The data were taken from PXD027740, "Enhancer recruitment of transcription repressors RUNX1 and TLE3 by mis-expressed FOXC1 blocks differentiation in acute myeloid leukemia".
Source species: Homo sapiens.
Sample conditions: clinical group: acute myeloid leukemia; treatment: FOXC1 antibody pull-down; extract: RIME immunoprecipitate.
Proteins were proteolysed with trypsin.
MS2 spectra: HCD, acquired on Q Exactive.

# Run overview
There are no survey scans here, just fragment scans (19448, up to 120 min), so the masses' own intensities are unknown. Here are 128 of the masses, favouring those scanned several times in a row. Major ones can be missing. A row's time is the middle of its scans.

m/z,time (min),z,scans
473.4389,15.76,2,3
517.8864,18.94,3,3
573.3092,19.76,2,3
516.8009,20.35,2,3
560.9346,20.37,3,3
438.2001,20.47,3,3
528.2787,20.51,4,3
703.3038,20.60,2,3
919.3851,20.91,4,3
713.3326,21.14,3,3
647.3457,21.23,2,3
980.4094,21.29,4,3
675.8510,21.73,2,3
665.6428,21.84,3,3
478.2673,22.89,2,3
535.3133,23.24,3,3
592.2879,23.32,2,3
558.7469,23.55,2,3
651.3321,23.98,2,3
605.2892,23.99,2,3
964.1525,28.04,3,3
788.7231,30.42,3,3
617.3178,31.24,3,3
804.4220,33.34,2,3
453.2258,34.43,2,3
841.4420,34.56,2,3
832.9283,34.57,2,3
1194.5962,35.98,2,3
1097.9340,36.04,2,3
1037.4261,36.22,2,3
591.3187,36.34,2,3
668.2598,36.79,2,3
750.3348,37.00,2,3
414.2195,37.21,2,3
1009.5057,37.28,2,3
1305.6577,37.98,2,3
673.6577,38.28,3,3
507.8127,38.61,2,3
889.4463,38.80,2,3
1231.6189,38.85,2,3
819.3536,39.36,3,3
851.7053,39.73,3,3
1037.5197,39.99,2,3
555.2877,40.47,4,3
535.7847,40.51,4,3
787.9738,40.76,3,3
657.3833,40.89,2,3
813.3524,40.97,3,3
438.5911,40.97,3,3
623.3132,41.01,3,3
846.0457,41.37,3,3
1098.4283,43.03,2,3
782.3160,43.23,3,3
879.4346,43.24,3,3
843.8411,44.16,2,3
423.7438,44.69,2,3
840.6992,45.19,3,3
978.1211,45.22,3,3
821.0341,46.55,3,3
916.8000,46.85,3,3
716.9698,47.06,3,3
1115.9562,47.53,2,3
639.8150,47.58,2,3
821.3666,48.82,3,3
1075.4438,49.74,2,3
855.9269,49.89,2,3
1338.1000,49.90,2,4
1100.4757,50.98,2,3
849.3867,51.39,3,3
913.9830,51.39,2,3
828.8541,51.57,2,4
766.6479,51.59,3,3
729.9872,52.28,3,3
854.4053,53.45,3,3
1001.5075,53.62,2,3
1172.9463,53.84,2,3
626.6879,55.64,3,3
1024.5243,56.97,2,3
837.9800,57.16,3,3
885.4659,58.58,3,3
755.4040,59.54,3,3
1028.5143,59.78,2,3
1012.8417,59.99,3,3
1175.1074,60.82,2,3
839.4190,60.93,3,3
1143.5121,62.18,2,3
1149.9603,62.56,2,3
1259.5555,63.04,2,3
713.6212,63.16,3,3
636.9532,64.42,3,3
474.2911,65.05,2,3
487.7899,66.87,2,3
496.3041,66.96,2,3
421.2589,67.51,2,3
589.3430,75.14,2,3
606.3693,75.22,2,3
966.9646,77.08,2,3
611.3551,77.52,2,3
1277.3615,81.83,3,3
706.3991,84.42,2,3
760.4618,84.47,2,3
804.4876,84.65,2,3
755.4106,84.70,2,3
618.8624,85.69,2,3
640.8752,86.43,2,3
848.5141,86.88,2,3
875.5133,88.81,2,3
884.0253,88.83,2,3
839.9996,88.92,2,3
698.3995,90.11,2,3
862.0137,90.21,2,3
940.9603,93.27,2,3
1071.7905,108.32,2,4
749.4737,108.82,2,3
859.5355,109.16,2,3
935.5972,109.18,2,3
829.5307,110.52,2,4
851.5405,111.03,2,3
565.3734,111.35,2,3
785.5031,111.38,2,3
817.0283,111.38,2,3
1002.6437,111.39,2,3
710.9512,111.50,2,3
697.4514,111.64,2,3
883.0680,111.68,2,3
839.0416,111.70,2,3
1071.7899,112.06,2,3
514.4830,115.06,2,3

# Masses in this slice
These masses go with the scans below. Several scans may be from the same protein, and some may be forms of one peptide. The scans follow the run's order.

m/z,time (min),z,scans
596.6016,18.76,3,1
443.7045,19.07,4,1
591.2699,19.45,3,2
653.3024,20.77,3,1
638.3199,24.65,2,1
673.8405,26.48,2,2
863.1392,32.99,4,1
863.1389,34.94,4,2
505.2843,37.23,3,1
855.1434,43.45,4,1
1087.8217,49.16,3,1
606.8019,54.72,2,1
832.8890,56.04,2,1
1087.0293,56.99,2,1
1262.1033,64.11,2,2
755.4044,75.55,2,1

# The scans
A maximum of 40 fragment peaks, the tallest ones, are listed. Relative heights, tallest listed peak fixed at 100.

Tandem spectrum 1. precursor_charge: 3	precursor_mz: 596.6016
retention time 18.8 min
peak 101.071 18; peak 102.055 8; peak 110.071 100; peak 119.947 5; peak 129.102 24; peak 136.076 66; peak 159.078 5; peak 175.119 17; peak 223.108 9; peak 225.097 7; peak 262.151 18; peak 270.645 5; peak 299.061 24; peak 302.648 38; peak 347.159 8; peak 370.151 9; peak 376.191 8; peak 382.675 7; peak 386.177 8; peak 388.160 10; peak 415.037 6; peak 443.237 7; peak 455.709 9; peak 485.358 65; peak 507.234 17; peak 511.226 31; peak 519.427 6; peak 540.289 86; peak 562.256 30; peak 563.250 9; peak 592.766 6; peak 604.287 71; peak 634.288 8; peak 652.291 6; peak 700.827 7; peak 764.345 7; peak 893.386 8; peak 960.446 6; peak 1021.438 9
Best match: YSHPAHAEQYPGGM[Oxidation]AR
Confidence in the match: moderate
Runners-up: YSHPAHAEQYP[Oxidation]GGMAR, very weak
Protein: Forkhead box protein C1 (FOXC1, Q12948)
Identified fragments (best match): y1+ 175.12, y5+ 507.23, y6+ 604.29, y6++ 302.65, y12++ 652.29, y13++ 700.83, b3+ 388.16, b6++ 347.16, b7+ 764.35, b7++ 382.68, b8+ 893.39, b9+ 1021.44, b9++ 511.23, b10++ 592.77, y5-CH4SO+ 443.24, y6-CH4SO+ 540.29, y9-CH4SO+ 960.45, b3-H2O+ 370.15, a2+ 223.11, SH internal 225.10, PAHAEQ internal 634.29, imm Q 101.07, imm E 102.06, imm H 110.07, imm Y 136.08

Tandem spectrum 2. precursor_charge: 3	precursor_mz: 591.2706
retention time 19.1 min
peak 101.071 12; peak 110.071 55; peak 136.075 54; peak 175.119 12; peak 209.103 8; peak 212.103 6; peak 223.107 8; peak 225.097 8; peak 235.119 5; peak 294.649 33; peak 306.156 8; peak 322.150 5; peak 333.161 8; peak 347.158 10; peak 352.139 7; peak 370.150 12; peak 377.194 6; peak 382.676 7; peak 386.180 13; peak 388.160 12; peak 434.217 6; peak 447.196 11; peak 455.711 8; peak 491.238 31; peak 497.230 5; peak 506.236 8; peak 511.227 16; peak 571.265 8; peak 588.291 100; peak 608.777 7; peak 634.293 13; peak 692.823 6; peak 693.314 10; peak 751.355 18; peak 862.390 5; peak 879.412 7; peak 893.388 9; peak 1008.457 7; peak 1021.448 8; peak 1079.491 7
Best match: YSHPAHAEQYPGGMAR
Confidence in the match: very strong
Runners-up: none
Protein: Forkhead box protein C1 (FOXC1, Q12948)
Identified fragments: y1+ 175.12, y3+ 377.19, y4+ 434.22, y5+ 491.24, y6+ 588.29, y6++ 294.65, y7+ 751.36, y8+ 879.41, y9+ 1008.46, y10+ 1079.49, y11++ 608.78, y13++ 692.82, b3+ 388.16, b6+ 693.31, b6++ 347.16, b7++ 382.68, b8+ 893.39, b8++ 447.20, b9+ 1021.45, b9++ 511.23, y6-NH3+ 571.27, y8-NH3+ 862.39, b3-H2O+ 370.15, a2+ 223.11, AH internal 209.10, PGG internal 212.10, SH internal 225.10, HP internal 235.12, HPA internal 306.16, SHP internal 322.15, PAHAE internal 506.24, PAHAEQ internal 634.29, imm Q 101.07, imm H 110.07, imm Y 136.08

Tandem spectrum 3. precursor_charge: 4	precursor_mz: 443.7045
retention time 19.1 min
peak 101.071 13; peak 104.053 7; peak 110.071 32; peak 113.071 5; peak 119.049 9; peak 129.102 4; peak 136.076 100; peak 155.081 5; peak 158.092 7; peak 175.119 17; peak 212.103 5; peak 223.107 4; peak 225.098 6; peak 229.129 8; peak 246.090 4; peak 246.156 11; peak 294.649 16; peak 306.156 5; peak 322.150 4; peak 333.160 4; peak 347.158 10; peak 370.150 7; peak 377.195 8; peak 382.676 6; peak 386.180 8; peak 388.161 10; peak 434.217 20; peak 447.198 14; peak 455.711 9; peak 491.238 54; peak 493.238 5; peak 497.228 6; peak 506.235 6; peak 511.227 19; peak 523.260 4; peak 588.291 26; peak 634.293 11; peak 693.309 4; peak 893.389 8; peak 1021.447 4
The same neutral mass as scan 2, at another charge and at about the same time. Recurring here: scan 2's b9+, b9++, y1+, y3+, y4+, y5+, y6+ and y6++.
Best match: YSHPAHAEQYPGGMAR
Confidence in the match: very strong
Runners-up: none
Protein: Forkhead box protein C1 (FOXC1, Q12948)
Identified fragments: y1+ 175.12, y2+ 246.16, y3+ 377.20, y4+ 434.22, y5+ 491.24, y6+ 588.29, y6++ 294.65, b3+ 388.16, b6+ 693.31, b6++ 347.16, b7++ 382.68, b8+ 893.39, b8++ 447.20, b9+ 1021.45, b9++ 511.23, y1-NH3+ 158.09, y2-NH3+ 229.13, b3-H2O+ 370.15, a2+ 223.11, PG internal 155.08, PGG internal 212.10, SH internal 225.10, GGM internal 246.09, HPA internal 306.16, SHP internal 322.15, PAHAE internal 506.24, PAHAEQ internal 634.29, imm Q 101.07, imm M 104.05, imm H 110.07, imm Y 136.08

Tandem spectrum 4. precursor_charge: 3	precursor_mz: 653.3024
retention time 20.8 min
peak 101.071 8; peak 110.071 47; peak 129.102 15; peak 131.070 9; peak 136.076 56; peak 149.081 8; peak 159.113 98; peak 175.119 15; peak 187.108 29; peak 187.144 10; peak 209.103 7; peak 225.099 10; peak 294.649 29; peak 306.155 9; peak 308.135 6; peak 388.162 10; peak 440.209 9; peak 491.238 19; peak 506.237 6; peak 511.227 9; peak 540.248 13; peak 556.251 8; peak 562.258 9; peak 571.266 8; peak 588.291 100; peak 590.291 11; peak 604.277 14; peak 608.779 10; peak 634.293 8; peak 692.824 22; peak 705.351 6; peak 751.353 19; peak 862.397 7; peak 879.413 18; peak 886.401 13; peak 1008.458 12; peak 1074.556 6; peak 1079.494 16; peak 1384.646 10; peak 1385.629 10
Relative to scan 2, the neutral mass is about 186.10 Da heavier. Recurring here: scan 2's y1+, y5+, y6+, y6++, y7+, y9+, y11++ and y13++. Shifted by that mass, divided by the ion's charge: that scan's b6+ to 879.41 (b8+ here), b6++ to 440.21 (b8++ here), b8+ to 1079.49 (b10+ here), b8++ to 540.25 (b10++ here), b9++ to 604.28 (b11++ here).
Best match: SVYSHPAHAEQYPGGMAR
Confidence in the match: very strong
Runners-up: none
Protein: Forkhead box protein C1 (FOXC1, Q12948)
Identified fragments: y1+ 175.12, y5+ 491.24, y6+ 588.29, y6++ 294.65, y7+ 751.35, y9+ 1008.46, y11++ 608.78, y13+ 1384.65, y13++ 692.82, y16++ 886.40, b2+ 187.11, b8+ 879.41, b8++ 440.21, b10+ 1079.49, b10++ 540.25, b11++ 604.28, y6-NH3+ 571.27, b5-H2O+ 556.25, a2+ 159.11, AH internal 209.10, SH internal 225.10, HPA internal 306.16, YSH internal 388.16, PAHAE internal 506.24, PAHAEQ internal 634.29, imm Q 101.07, imm H 110.07, imm Y 136.08

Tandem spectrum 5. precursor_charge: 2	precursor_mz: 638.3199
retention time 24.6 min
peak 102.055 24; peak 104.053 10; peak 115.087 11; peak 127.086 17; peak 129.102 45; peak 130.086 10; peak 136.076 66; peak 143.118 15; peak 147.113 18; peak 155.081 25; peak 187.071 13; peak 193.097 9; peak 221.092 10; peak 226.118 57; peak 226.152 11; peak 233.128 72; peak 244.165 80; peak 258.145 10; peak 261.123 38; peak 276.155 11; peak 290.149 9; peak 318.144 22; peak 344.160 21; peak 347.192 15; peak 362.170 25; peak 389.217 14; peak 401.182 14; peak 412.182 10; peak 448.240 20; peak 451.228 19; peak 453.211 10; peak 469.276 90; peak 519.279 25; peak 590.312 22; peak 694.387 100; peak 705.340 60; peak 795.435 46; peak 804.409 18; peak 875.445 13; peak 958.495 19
Best match: YGPYTPQPQPK
Confidence in the match: very strong
Runners-up: none
Protein: Forkhead box protein C1 (FOXC1, Q12948)
Identified fragments: y1+ 147.11, y2+ 244.17, y4+ 469.28, y6+ 694.39, y7+ 795.44, y8+ 958.50, b2+ 221.09, b3+ 318.14, y1-H2O+ 129.10, y1-NH3+ 130.09, y2-H2O+ 226.15, y7-H2O++ 389.22, y9-H2O++ 519.28, a2+ 193.10, a3+ 290.15, GP-CO internal 127.09, GP internal 155.08, PQ internal 226.12, PY-CO internal 233.13, PY internal 261.12, PYT-H2O internal 344.16, PYT internal 362.17, PQPQ internal 451.23, imm Y 136.08

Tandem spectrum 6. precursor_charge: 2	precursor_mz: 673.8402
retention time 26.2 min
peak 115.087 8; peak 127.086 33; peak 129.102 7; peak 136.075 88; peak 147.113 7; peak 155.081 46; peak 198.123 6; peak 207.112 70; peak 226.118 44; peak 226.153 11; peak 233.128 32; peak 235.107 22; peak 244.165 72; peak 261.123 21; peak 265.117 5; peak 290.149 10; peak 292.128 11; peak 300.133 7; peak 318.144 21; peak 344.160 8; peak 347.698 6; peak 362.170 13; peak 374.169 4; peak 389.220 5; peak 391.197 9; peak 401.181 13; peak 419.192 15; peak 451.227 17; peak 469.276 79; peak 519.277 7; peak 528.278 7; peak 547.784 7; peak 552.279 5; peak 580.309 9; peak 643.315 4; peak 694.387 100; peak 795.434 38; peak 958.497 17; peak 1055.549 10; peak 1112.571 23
Relative to scan 5, the neutral mass is about 71.04 Da heavier. The peaks in common include scan 5's y1+, y2+, y4+, y6+, y7+ and y8+. Shifted by that mass: scan 5's b2+ to 292.13 (b3+ here).
Best match: AYGPYTPQPQPK
Confidence in the match: very strong
Runners-up: none
Protein: Forkhead box protein C1 (FOXC1, Q12948)
Identified fragments: y1+ 147.11, y2+ 244.17, y4+ 469.28, y6+ 694.39, y6++ 347.70, y7+ 795.43, y8+ 958.50, y9+ 1055.55, y9++ 528.28, y10+ 1112.57, b2+ 235.11, b3+ 292.13, y1-H2O+ 129.10, y2-H2O+ 226.15, y5-NH3+ 580.31, y7-H2O++ 389.22, y9-H2O++ 519.28, y10-H2O++ 547.78, a2+ 207.11, GP-CO internal 127.09, GP internal 155.08, PQ-CO internal 198.12, PQ internal 226.12, PY-CO internal 233.13, PY internal 261.12, YT internal 265.12, YGP internal 318.14, PYT-H2O internal 344.16, PYT internal 362.17, GPYT internal 419.19, PQPQ internal 451.23, imm Y 136.08

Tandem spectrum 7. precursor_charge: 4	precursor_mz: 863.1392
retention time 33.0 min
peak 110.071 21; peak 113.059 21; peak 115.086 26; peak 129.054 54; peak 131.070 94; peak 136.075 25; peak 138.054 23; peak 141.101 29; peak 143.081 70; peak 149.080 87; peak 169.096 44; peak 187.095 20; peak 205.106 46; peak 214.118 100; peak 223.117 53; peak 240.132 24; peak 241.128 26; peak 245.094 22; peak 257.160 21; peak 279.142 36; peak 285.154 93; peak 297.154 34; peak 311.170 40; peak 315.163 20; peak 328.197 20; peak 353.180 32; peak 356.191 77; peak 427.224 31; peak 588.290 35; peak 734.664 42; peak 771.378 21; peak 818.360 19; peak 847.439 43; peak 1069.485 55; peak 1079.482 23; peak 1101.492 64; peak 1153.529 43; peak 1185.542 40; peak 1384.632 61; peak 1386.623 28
Best match: AAAAAAGGGYTAM[Oxidation]PAPM[Oxidation]SVYSHPAHAEQYPGGMAR
Confidence in the match: strong
Runners-up: none
Protein: Forkhead box protein C1 (FOXC1, Q12948)
Identified fragments: y6+ 588.29, y10+ 1079.48, y13+ 1384.63, y20++ 1101.49, y20+++ 734.66, y22++ 1185.54, b2+ 143.08, b3+ 214.12, b4+ 285.15, b5+ 356.19, b6+ 427.22, y20-CH4SO++ 1069.49, y22-CH4SO++ 1153.53, a2+ 115.09, a4+ 257.16, a5+ 328.20, PA-CO internal 141.10, PA internal 169.10, M[Oxidation]P internal 245.09, imm H 110.07, imm Y 136.08

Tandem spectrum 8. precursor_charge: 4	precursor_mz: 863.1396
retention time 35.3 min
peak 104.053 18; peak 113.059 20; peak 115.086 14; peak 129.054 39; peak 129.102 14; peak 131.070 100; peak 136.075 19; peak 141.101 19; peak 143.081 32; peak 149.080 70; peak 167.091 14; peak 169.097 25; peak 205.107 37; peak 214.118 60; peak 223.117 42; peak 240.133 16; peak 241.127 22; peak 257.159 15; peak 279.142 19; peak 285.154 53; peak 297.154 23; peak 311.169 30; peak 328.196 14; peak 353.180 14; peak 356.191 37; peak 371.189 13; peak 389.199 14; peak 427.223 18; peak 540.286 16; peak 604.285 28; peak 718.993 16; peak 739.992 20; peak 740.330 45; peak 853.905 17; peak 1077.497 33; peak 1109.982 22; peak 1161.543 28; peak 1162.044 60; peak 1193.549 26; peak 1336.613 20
Same precursor as scan 7, but 2 min later. A modification may sit on another residue here, which would move the fragments between the two sites. The peaks in common include scan 7's b2+, b3+, b4+ and b5+.
Best match: AAAAAAGGGYTAMPAPM[Oxidation]SVYSHPAHAEQYPGGM[Oxidation]AR
Confidence in the match: moderate
Runners-up: AAAAAAGGGYTAM[Oxidation]PAPMSVYSHPAHAEQYPGGM[Oxidation]AR, very weak
Protein: Forkhead box protein C1 (FOXC1, Q12948)
Identified fragments (best match): y6+ 604.29, y20+++ 739.99, b2+ 143.08, b3+ 214.12, b4+ 285.15, b5+ 356.19, y6-CH4SO+ 540.29, a2+ 115.09, a4+ 257.16, a5+ 328.20, imm M 104.05, imm Y 136.08, y20+++ iso1 740.33

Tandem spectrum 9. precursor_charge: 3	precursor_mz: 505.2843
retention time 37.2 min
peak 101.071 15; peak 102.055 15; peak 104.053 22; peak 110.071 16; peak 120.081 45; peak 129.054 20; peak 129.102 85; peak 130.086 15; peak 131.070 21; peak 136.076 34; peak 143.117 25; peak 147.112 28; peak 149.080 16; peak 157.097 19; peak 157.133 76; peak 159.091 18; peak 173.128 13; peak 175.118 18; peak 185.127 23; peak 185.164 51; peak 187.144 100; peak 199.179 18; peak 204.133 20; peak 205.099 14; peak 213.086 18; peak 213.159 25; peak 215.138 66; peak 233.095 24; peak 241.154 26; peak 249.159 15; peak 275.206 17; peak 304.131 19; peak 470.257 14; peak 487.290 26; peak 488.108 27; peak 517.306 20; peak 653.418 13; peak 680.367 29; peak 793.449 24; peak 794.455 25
Best match: ALITMAIQNAPDKK
Confidence in the match: moderate
Runners-up: none
Protein: Forkhead box protein C1 (FOXC1, Q12948), if the peptide is right
Identified fragments: y1+ 147.11, y2+ 275.21, y4+ 487.29, b2+ 185.13, y1-H2O+ 129.10, y1-NH3+ 130.09, y4-NH3+ 470.26, a2+ 157.13, imm Q 101.07, imm M 104.05

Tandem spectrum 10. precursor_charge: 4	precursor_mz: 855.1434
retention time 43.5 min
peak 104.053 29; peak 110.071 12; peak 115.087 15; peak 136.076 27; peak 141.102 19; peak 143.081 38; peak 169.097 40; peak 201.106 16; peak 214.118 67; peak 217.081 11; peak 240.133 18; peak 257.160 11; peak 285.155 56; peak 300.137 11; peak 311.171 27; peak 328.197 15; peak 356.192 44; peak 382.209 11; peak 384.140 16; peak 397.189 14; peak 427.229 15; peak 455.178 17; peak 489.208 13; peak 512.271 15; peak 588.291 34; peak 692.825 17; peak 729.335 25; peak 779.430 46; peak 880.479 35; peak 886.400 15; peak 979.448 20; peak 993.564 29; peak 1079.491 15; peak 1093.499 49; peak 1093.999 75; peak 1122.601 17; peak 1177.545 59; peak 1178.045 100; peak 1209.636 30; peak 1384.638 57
Compared with scan 7, the neutral mass is about 31.98 Da lighter. Recurring here: that scan's b2+, b3+, b4+, b5+, b6+, y6+, y10+ and y13+.
Best match: AAAAAAGGGYTAMPAPMSVYSHPAHAEQYPGGMAR
Confidence in the match: strong
Runners-up: none
Protein: Forkhead box protein C1 (FOXC1, Q12948)
Identified fragments: y6+ 588.29, y10+ 1079.49, y13+ 1384.64, y13++ 692.83, y16++ 886.40, y18++ 979.45, y20++ 1093.50, y20+++ 729.34, y22++ 1177.55, b2+ 143.08, b3+ 214.12, b4+ 285.16, b5+ 356.19, b6+ 427.23, a2+ 115.09, a4+ 257.16, a5+ 328.20, PA-CO internal 141.10, PA internal 169.10, AMP internal 300.14, MPAP internal 397.19, imm M 104.05, imm H 110.07, imm Y 136.08, y20++ iso1 1094.00, y22++ iso1 1178.05

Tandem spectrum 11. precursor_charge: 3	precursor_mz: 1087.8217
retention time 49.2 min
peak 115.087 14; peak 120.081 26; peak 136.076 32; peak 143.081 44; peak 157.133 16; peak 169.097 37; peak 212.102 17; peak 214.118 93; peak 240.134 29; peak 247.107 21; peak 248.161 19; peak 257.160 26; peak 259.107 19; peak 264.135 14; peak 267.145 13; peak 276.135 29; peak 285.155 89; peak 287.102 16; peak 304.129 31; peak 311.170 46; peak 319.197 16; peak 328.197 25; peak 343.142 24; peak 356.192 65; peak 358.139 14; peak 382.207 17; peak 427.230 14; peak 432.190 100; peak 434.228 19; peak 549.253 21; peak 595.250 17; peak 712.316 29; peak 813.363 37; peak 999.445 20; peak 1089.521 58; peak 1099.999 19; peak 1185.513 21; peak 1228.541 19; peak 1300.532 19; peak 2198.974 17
Against scan 10, this peptide measures about 156.10 Da lighter. Shared peaks include scan 10's b2+, b3+, b4+, b5+ and b6+. Moved by the same mass: that scan's y6+ to 432.19 (y5+ here), y13+ to 1228.54 (y12+ here).
Best match: AAAAAAGGGYTAMPAPMSVYSHPAHAEQYPGGMA
Confidence in the match: weak
Runners-up: none
Protein: Forkhead box protein C1 (FOXC1, Q12948), if the peptide is right
Identified fragments: y5+ 432.19, y6+ 595.25, y12+ 1228.54, b2+ 143.08, b3+ 214.12, b4+ 285.16, b5+ 356.19, b6+ 427.23, b4-H2O+ 267.15, a2+ 115.09, a4+ 257.16, a5+ 328.20, PA internal 169.10, PGG internal 212.10, PGGM internal 343.14, imm Y 136.08

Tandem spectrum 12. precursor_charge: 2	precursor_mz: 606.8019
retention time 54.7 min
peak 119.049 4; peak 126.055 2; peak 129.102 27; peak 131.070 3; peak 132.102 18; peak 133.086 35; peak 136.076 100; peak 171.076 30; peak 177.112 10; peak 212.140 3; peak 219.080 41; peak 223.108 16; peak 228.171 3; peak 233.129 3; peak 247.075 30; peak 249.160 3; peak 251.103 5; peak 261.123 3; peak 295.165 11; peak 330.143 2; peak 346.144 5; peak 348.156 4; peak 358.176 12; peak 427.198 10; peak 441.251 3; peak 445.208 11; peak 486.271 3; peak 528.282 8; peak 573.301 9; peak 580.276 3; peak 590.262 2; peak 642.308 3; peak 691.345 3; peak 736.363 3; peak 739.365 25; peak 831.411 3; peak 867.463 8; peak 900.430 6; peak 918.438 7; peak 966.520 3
Best match: DMVKPPYSYI
Confidence in the match: very strong
Runners-up: none
Protein: Forkhead box protein C1 (FOXC1, Q12948)
Identified fragments: y1+ 132.10, y2+ 295.17, y5+ 642.31, y6+ 739.37, y7+ 867.46, y8+ 966.52, b2+ 247.08, b3+ 346.14, b7+ 831.41, b8+ 918.44, b8-H2O+ 900.43, a2+ 219.08, YS-CO internal 223.11, VK internal 228.17, PY-CO internal 233.13, YS internal 251.10, PY internal 261.12, PYS-H2O internal 330.14, PYS internal 348.16, PPY internal 358.18, PPYS internal 445.21, KPPY internal 486.27, imm Y 136.08

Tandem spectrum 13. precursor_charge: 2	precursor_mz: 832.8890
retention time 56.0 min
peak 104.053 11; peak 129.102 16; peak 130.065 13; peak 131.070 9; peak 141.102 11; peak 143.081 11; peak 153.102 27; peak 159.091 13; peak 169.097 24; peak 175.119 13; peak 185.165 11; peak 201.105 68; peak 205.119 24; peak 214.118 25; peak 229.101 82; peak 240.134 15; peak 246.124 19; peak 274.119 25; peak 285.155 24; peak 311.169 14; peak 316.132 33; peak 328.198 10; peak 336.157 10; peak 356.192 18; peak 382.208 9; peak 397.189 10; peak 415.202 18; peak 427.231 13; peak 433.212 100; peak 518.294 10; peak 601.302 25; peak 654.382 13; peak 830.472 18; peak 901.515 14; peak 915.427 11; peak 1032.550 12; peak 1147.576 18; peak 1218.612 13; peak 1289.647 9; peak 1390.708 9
Against scan 10, this peptide measures about 1752.78 Da lighter. Shared peaks include scan 10's b2+, b3+, b4+, b5+ and b6+.
Best match: AAAAAAGGGYTAMPAPMSV
Confidence in the match: very strong
Runners-up: none
Protein: Forkhead box protein C1 (FOXC1, Q12948)
Identified fragments: y2+ 205.12, y3+ 336.16, y4+ 433.21, y6+ 601.30, b2+ 143.08, b3+ 214.12, b4+ 285.16, b5+ 356.19, b6+ 427.23, y4-H2O+ 415.20, b12-H2O+ 915.43, a5+ 328.20, PMS internal 316.13, MPAP internal 397.19, imm M 104.05

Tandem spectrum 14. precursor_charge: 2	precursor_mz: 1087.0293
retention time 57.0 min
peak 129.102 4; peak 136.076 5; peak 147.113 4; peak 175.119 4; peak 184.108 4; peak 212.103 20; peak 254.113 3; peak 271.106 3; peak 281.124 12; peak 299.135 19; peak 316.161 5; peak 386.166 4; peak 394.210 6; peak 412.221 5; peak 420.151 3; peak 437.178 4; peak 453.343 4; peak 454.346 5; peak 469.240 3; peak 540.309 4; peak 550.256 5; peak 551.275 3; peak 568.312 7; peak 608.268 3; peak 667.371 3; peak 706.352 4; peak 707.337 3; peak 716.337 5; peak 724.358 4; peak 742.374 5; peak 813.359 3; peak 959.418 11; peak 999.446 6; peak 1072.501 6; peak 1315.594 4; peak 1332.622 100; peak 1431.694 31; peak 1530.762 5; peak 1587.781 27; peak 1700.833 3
Best match: SSPNSLGVVPYLGGEQSYYR
Confidence in the match: very strong
Runners-up: none
Protein: Forkhead box protein C1 (FOXC1, Q12948)
Identified fragments: y1+ 175.12, y5+ 716.34, y8+ 959.42, y9+ 1072.50, y11+ 1332.62, y12+ 1431.69, y13+ 1530.76, y14+ 1587.78, b4+ 386.17, b8+ 742.37, y11-NH3+ 1315.59, y12-H2O++ 707.34, b3-H2O+ 254.11, b8-H2O+ 724.36, PN-CO internal 184.11, PN internal 212.10, SPN-H2O internal 281.12, SPN internal 299.14, PNSL internal 412.22, PNSLG internal 469.24, PNSLGV internal 568.31, imm Y 136.08

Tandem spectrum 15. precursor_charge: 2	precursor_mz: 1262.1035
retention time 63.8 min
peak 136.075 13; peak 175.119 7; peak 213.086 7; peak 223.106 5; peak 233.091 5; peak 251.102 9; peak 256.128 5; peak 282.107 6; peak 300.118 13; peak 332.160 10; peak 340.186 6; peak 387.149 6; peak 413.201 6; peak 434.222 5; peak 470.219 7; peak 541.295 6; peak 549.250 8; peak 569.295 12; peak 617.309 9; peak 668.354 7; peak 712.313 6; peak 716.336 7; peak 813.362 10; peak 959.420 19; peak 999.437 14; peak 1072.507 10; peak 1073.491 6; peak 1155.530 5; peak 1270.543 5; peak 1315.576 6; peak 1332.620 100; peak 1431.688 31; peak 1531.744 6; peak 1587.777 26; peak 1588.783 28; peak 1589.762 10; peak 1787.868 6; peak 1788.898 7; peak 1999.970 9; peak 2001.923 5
Relative to scan 14, the neutral mass is about 350.15 Da heavier. Recurring here: scan 14's y1+, y5+, y8+, y9+, y11+, y12+ and y14+.
Best match: YSVSSPN[Deamidated]SLGVVPYLGGEQSYYR
Confidence in the match: moderate
Runners-up: none
Protein: Forkhead box protein C1 (FOXC1, Q12948), if the peptide is right
Identified fragments: y1+ 175.12, y5+ 716.34, y8+ 959.42, y9+ 1072.51, y11+ 1332.62, y12+ 1431.69, y14+ 1587.78, y18+ 1999.97, b2+ 251.10, b2-H2O+ 233.09, b3-H2O+ 332.16, a2+ 223.11, PN[Deamidated] internal 213.09, SPN[Deamidated]-H2O internal 282.11, SPN[Deamidated] internal 300.12, SSPN[Deamidated] internal 387.15, PN[Deamidated]SL internal 413.20, PN[Deamidated]SLGV internal 569.30, imm Y 136.08, y14+ iso1 1588.78

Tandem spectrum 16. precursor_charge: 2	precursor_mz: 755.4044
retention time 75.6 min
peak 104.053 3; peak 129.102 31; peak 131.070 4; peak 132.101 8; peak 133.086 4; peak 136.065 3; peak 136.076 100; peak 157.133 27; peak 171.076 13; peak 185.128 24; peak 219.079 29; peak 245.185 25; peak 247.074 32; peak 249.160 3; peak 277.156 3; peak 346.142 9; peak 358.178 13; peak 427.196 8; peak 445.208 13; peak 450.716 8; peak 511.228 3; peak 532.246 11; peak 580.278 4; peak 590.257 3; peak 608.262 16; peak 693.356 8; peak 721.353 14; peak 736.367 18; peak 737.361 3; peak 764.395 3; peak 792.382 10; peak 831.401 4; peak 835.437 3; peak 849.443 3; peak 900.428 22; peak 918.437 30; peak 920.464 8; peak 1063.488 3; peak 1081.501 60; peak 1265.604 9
Against scan 12, this peptide measures about 297.20 Da heavier. The peaks in common include that scan's b2+, b3+, b7+, b8+ and y1+.
Best match: DMVKPPYSYIALI
Confidence in the match: very strong
Runners-up: none
Protein: Forkhead box protein C1 (FOXC1, Q12948)
Identified fragments: y1+ 132.10, y2+ 245.19, b2+ 247.07, b3+ 346.14, b7+ 831.40, b8+ 918.44, b9+ 1081.50, b8-H2O+ 900.43, b8-H2O++ 450.72, b9-H2O+ 1063.49, b9-H2O++ 532.25, a2+ 219.08, IA-CO internal 157.13, IA internal 185.13, YI-CO internal 249.16, YI internal 277.16, PPY internal 358.18, PPYS internal 445.21, PPYSYI internal 721.35, imm M 104.05, imm Y 136.08

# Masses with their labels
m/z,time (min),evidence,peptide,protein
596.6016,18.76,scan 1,YSHPAHAEQYPGGM[Oxidation]AR (site uncertain),FOXC1
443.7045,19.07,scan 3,YSHPAHAEQYPGGMAR,FOXC1
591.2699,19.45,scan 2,YSHPAHAEQYPGGMAR,FOXC1
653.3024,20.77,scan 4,SVYSHPAHAEQYPGGMAR,FOXC1
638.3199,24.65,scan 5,YGPYTPQPQPK,FOXC1
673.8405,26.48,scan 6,AYGPYTPQPQPK,FOXC1
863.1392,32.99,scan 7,AAAAAAGGGYTAM[Oxidation]PAPM[Oxidation]SVYSHPAHAEQYPGGMAR,FOXC1
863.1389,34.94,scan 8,AAAAAAGGGYTAMPAPM[Oxidation]SVYSHPAHAEQYPGGM[Oxidation]AR (site uncertain),FOXC1
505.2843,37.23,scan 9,ALITMAIQNAPDKK (uncertain),"FOXC1, if the peptide is right"
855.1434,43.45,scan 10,AAAAAAGGGYTAMPAPMSVYSHPAHAEQYPGGMAR,FOXC1
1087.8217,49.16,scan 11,AAAAAAGGGYTAMPAPMSVYSHPAHAEQYPGGMA (uncertain),"FOXC1, if the peptide is right"
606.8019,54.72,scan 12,DMVKPPYSYI,FOXC1
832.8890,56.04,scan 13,AAAAAAGGGYTAMPAPMSV,FOXC1
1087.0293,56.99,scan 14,SSPNSLGVVPYLGGEQSYYR,FOXC1
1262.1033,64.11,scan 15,YSVSSPN[Deamidated]SLGVVPYLGGEQSYYR (uncertain),"FOXC1, if the peptide is right"
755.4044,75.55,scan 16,DMVKPPYSYIALI,FOXC1

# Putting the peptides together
- Scans 1, 2, 3, 4, 5, 6, 7, 8, 10, 12, 13, 14 and 16: 9 peptides of Forkhead box protein C1 (FOXC1, Q12948). These scans cover residues 8-87 of its 553 residues. Scans 9, 11 and 15 may belong here too.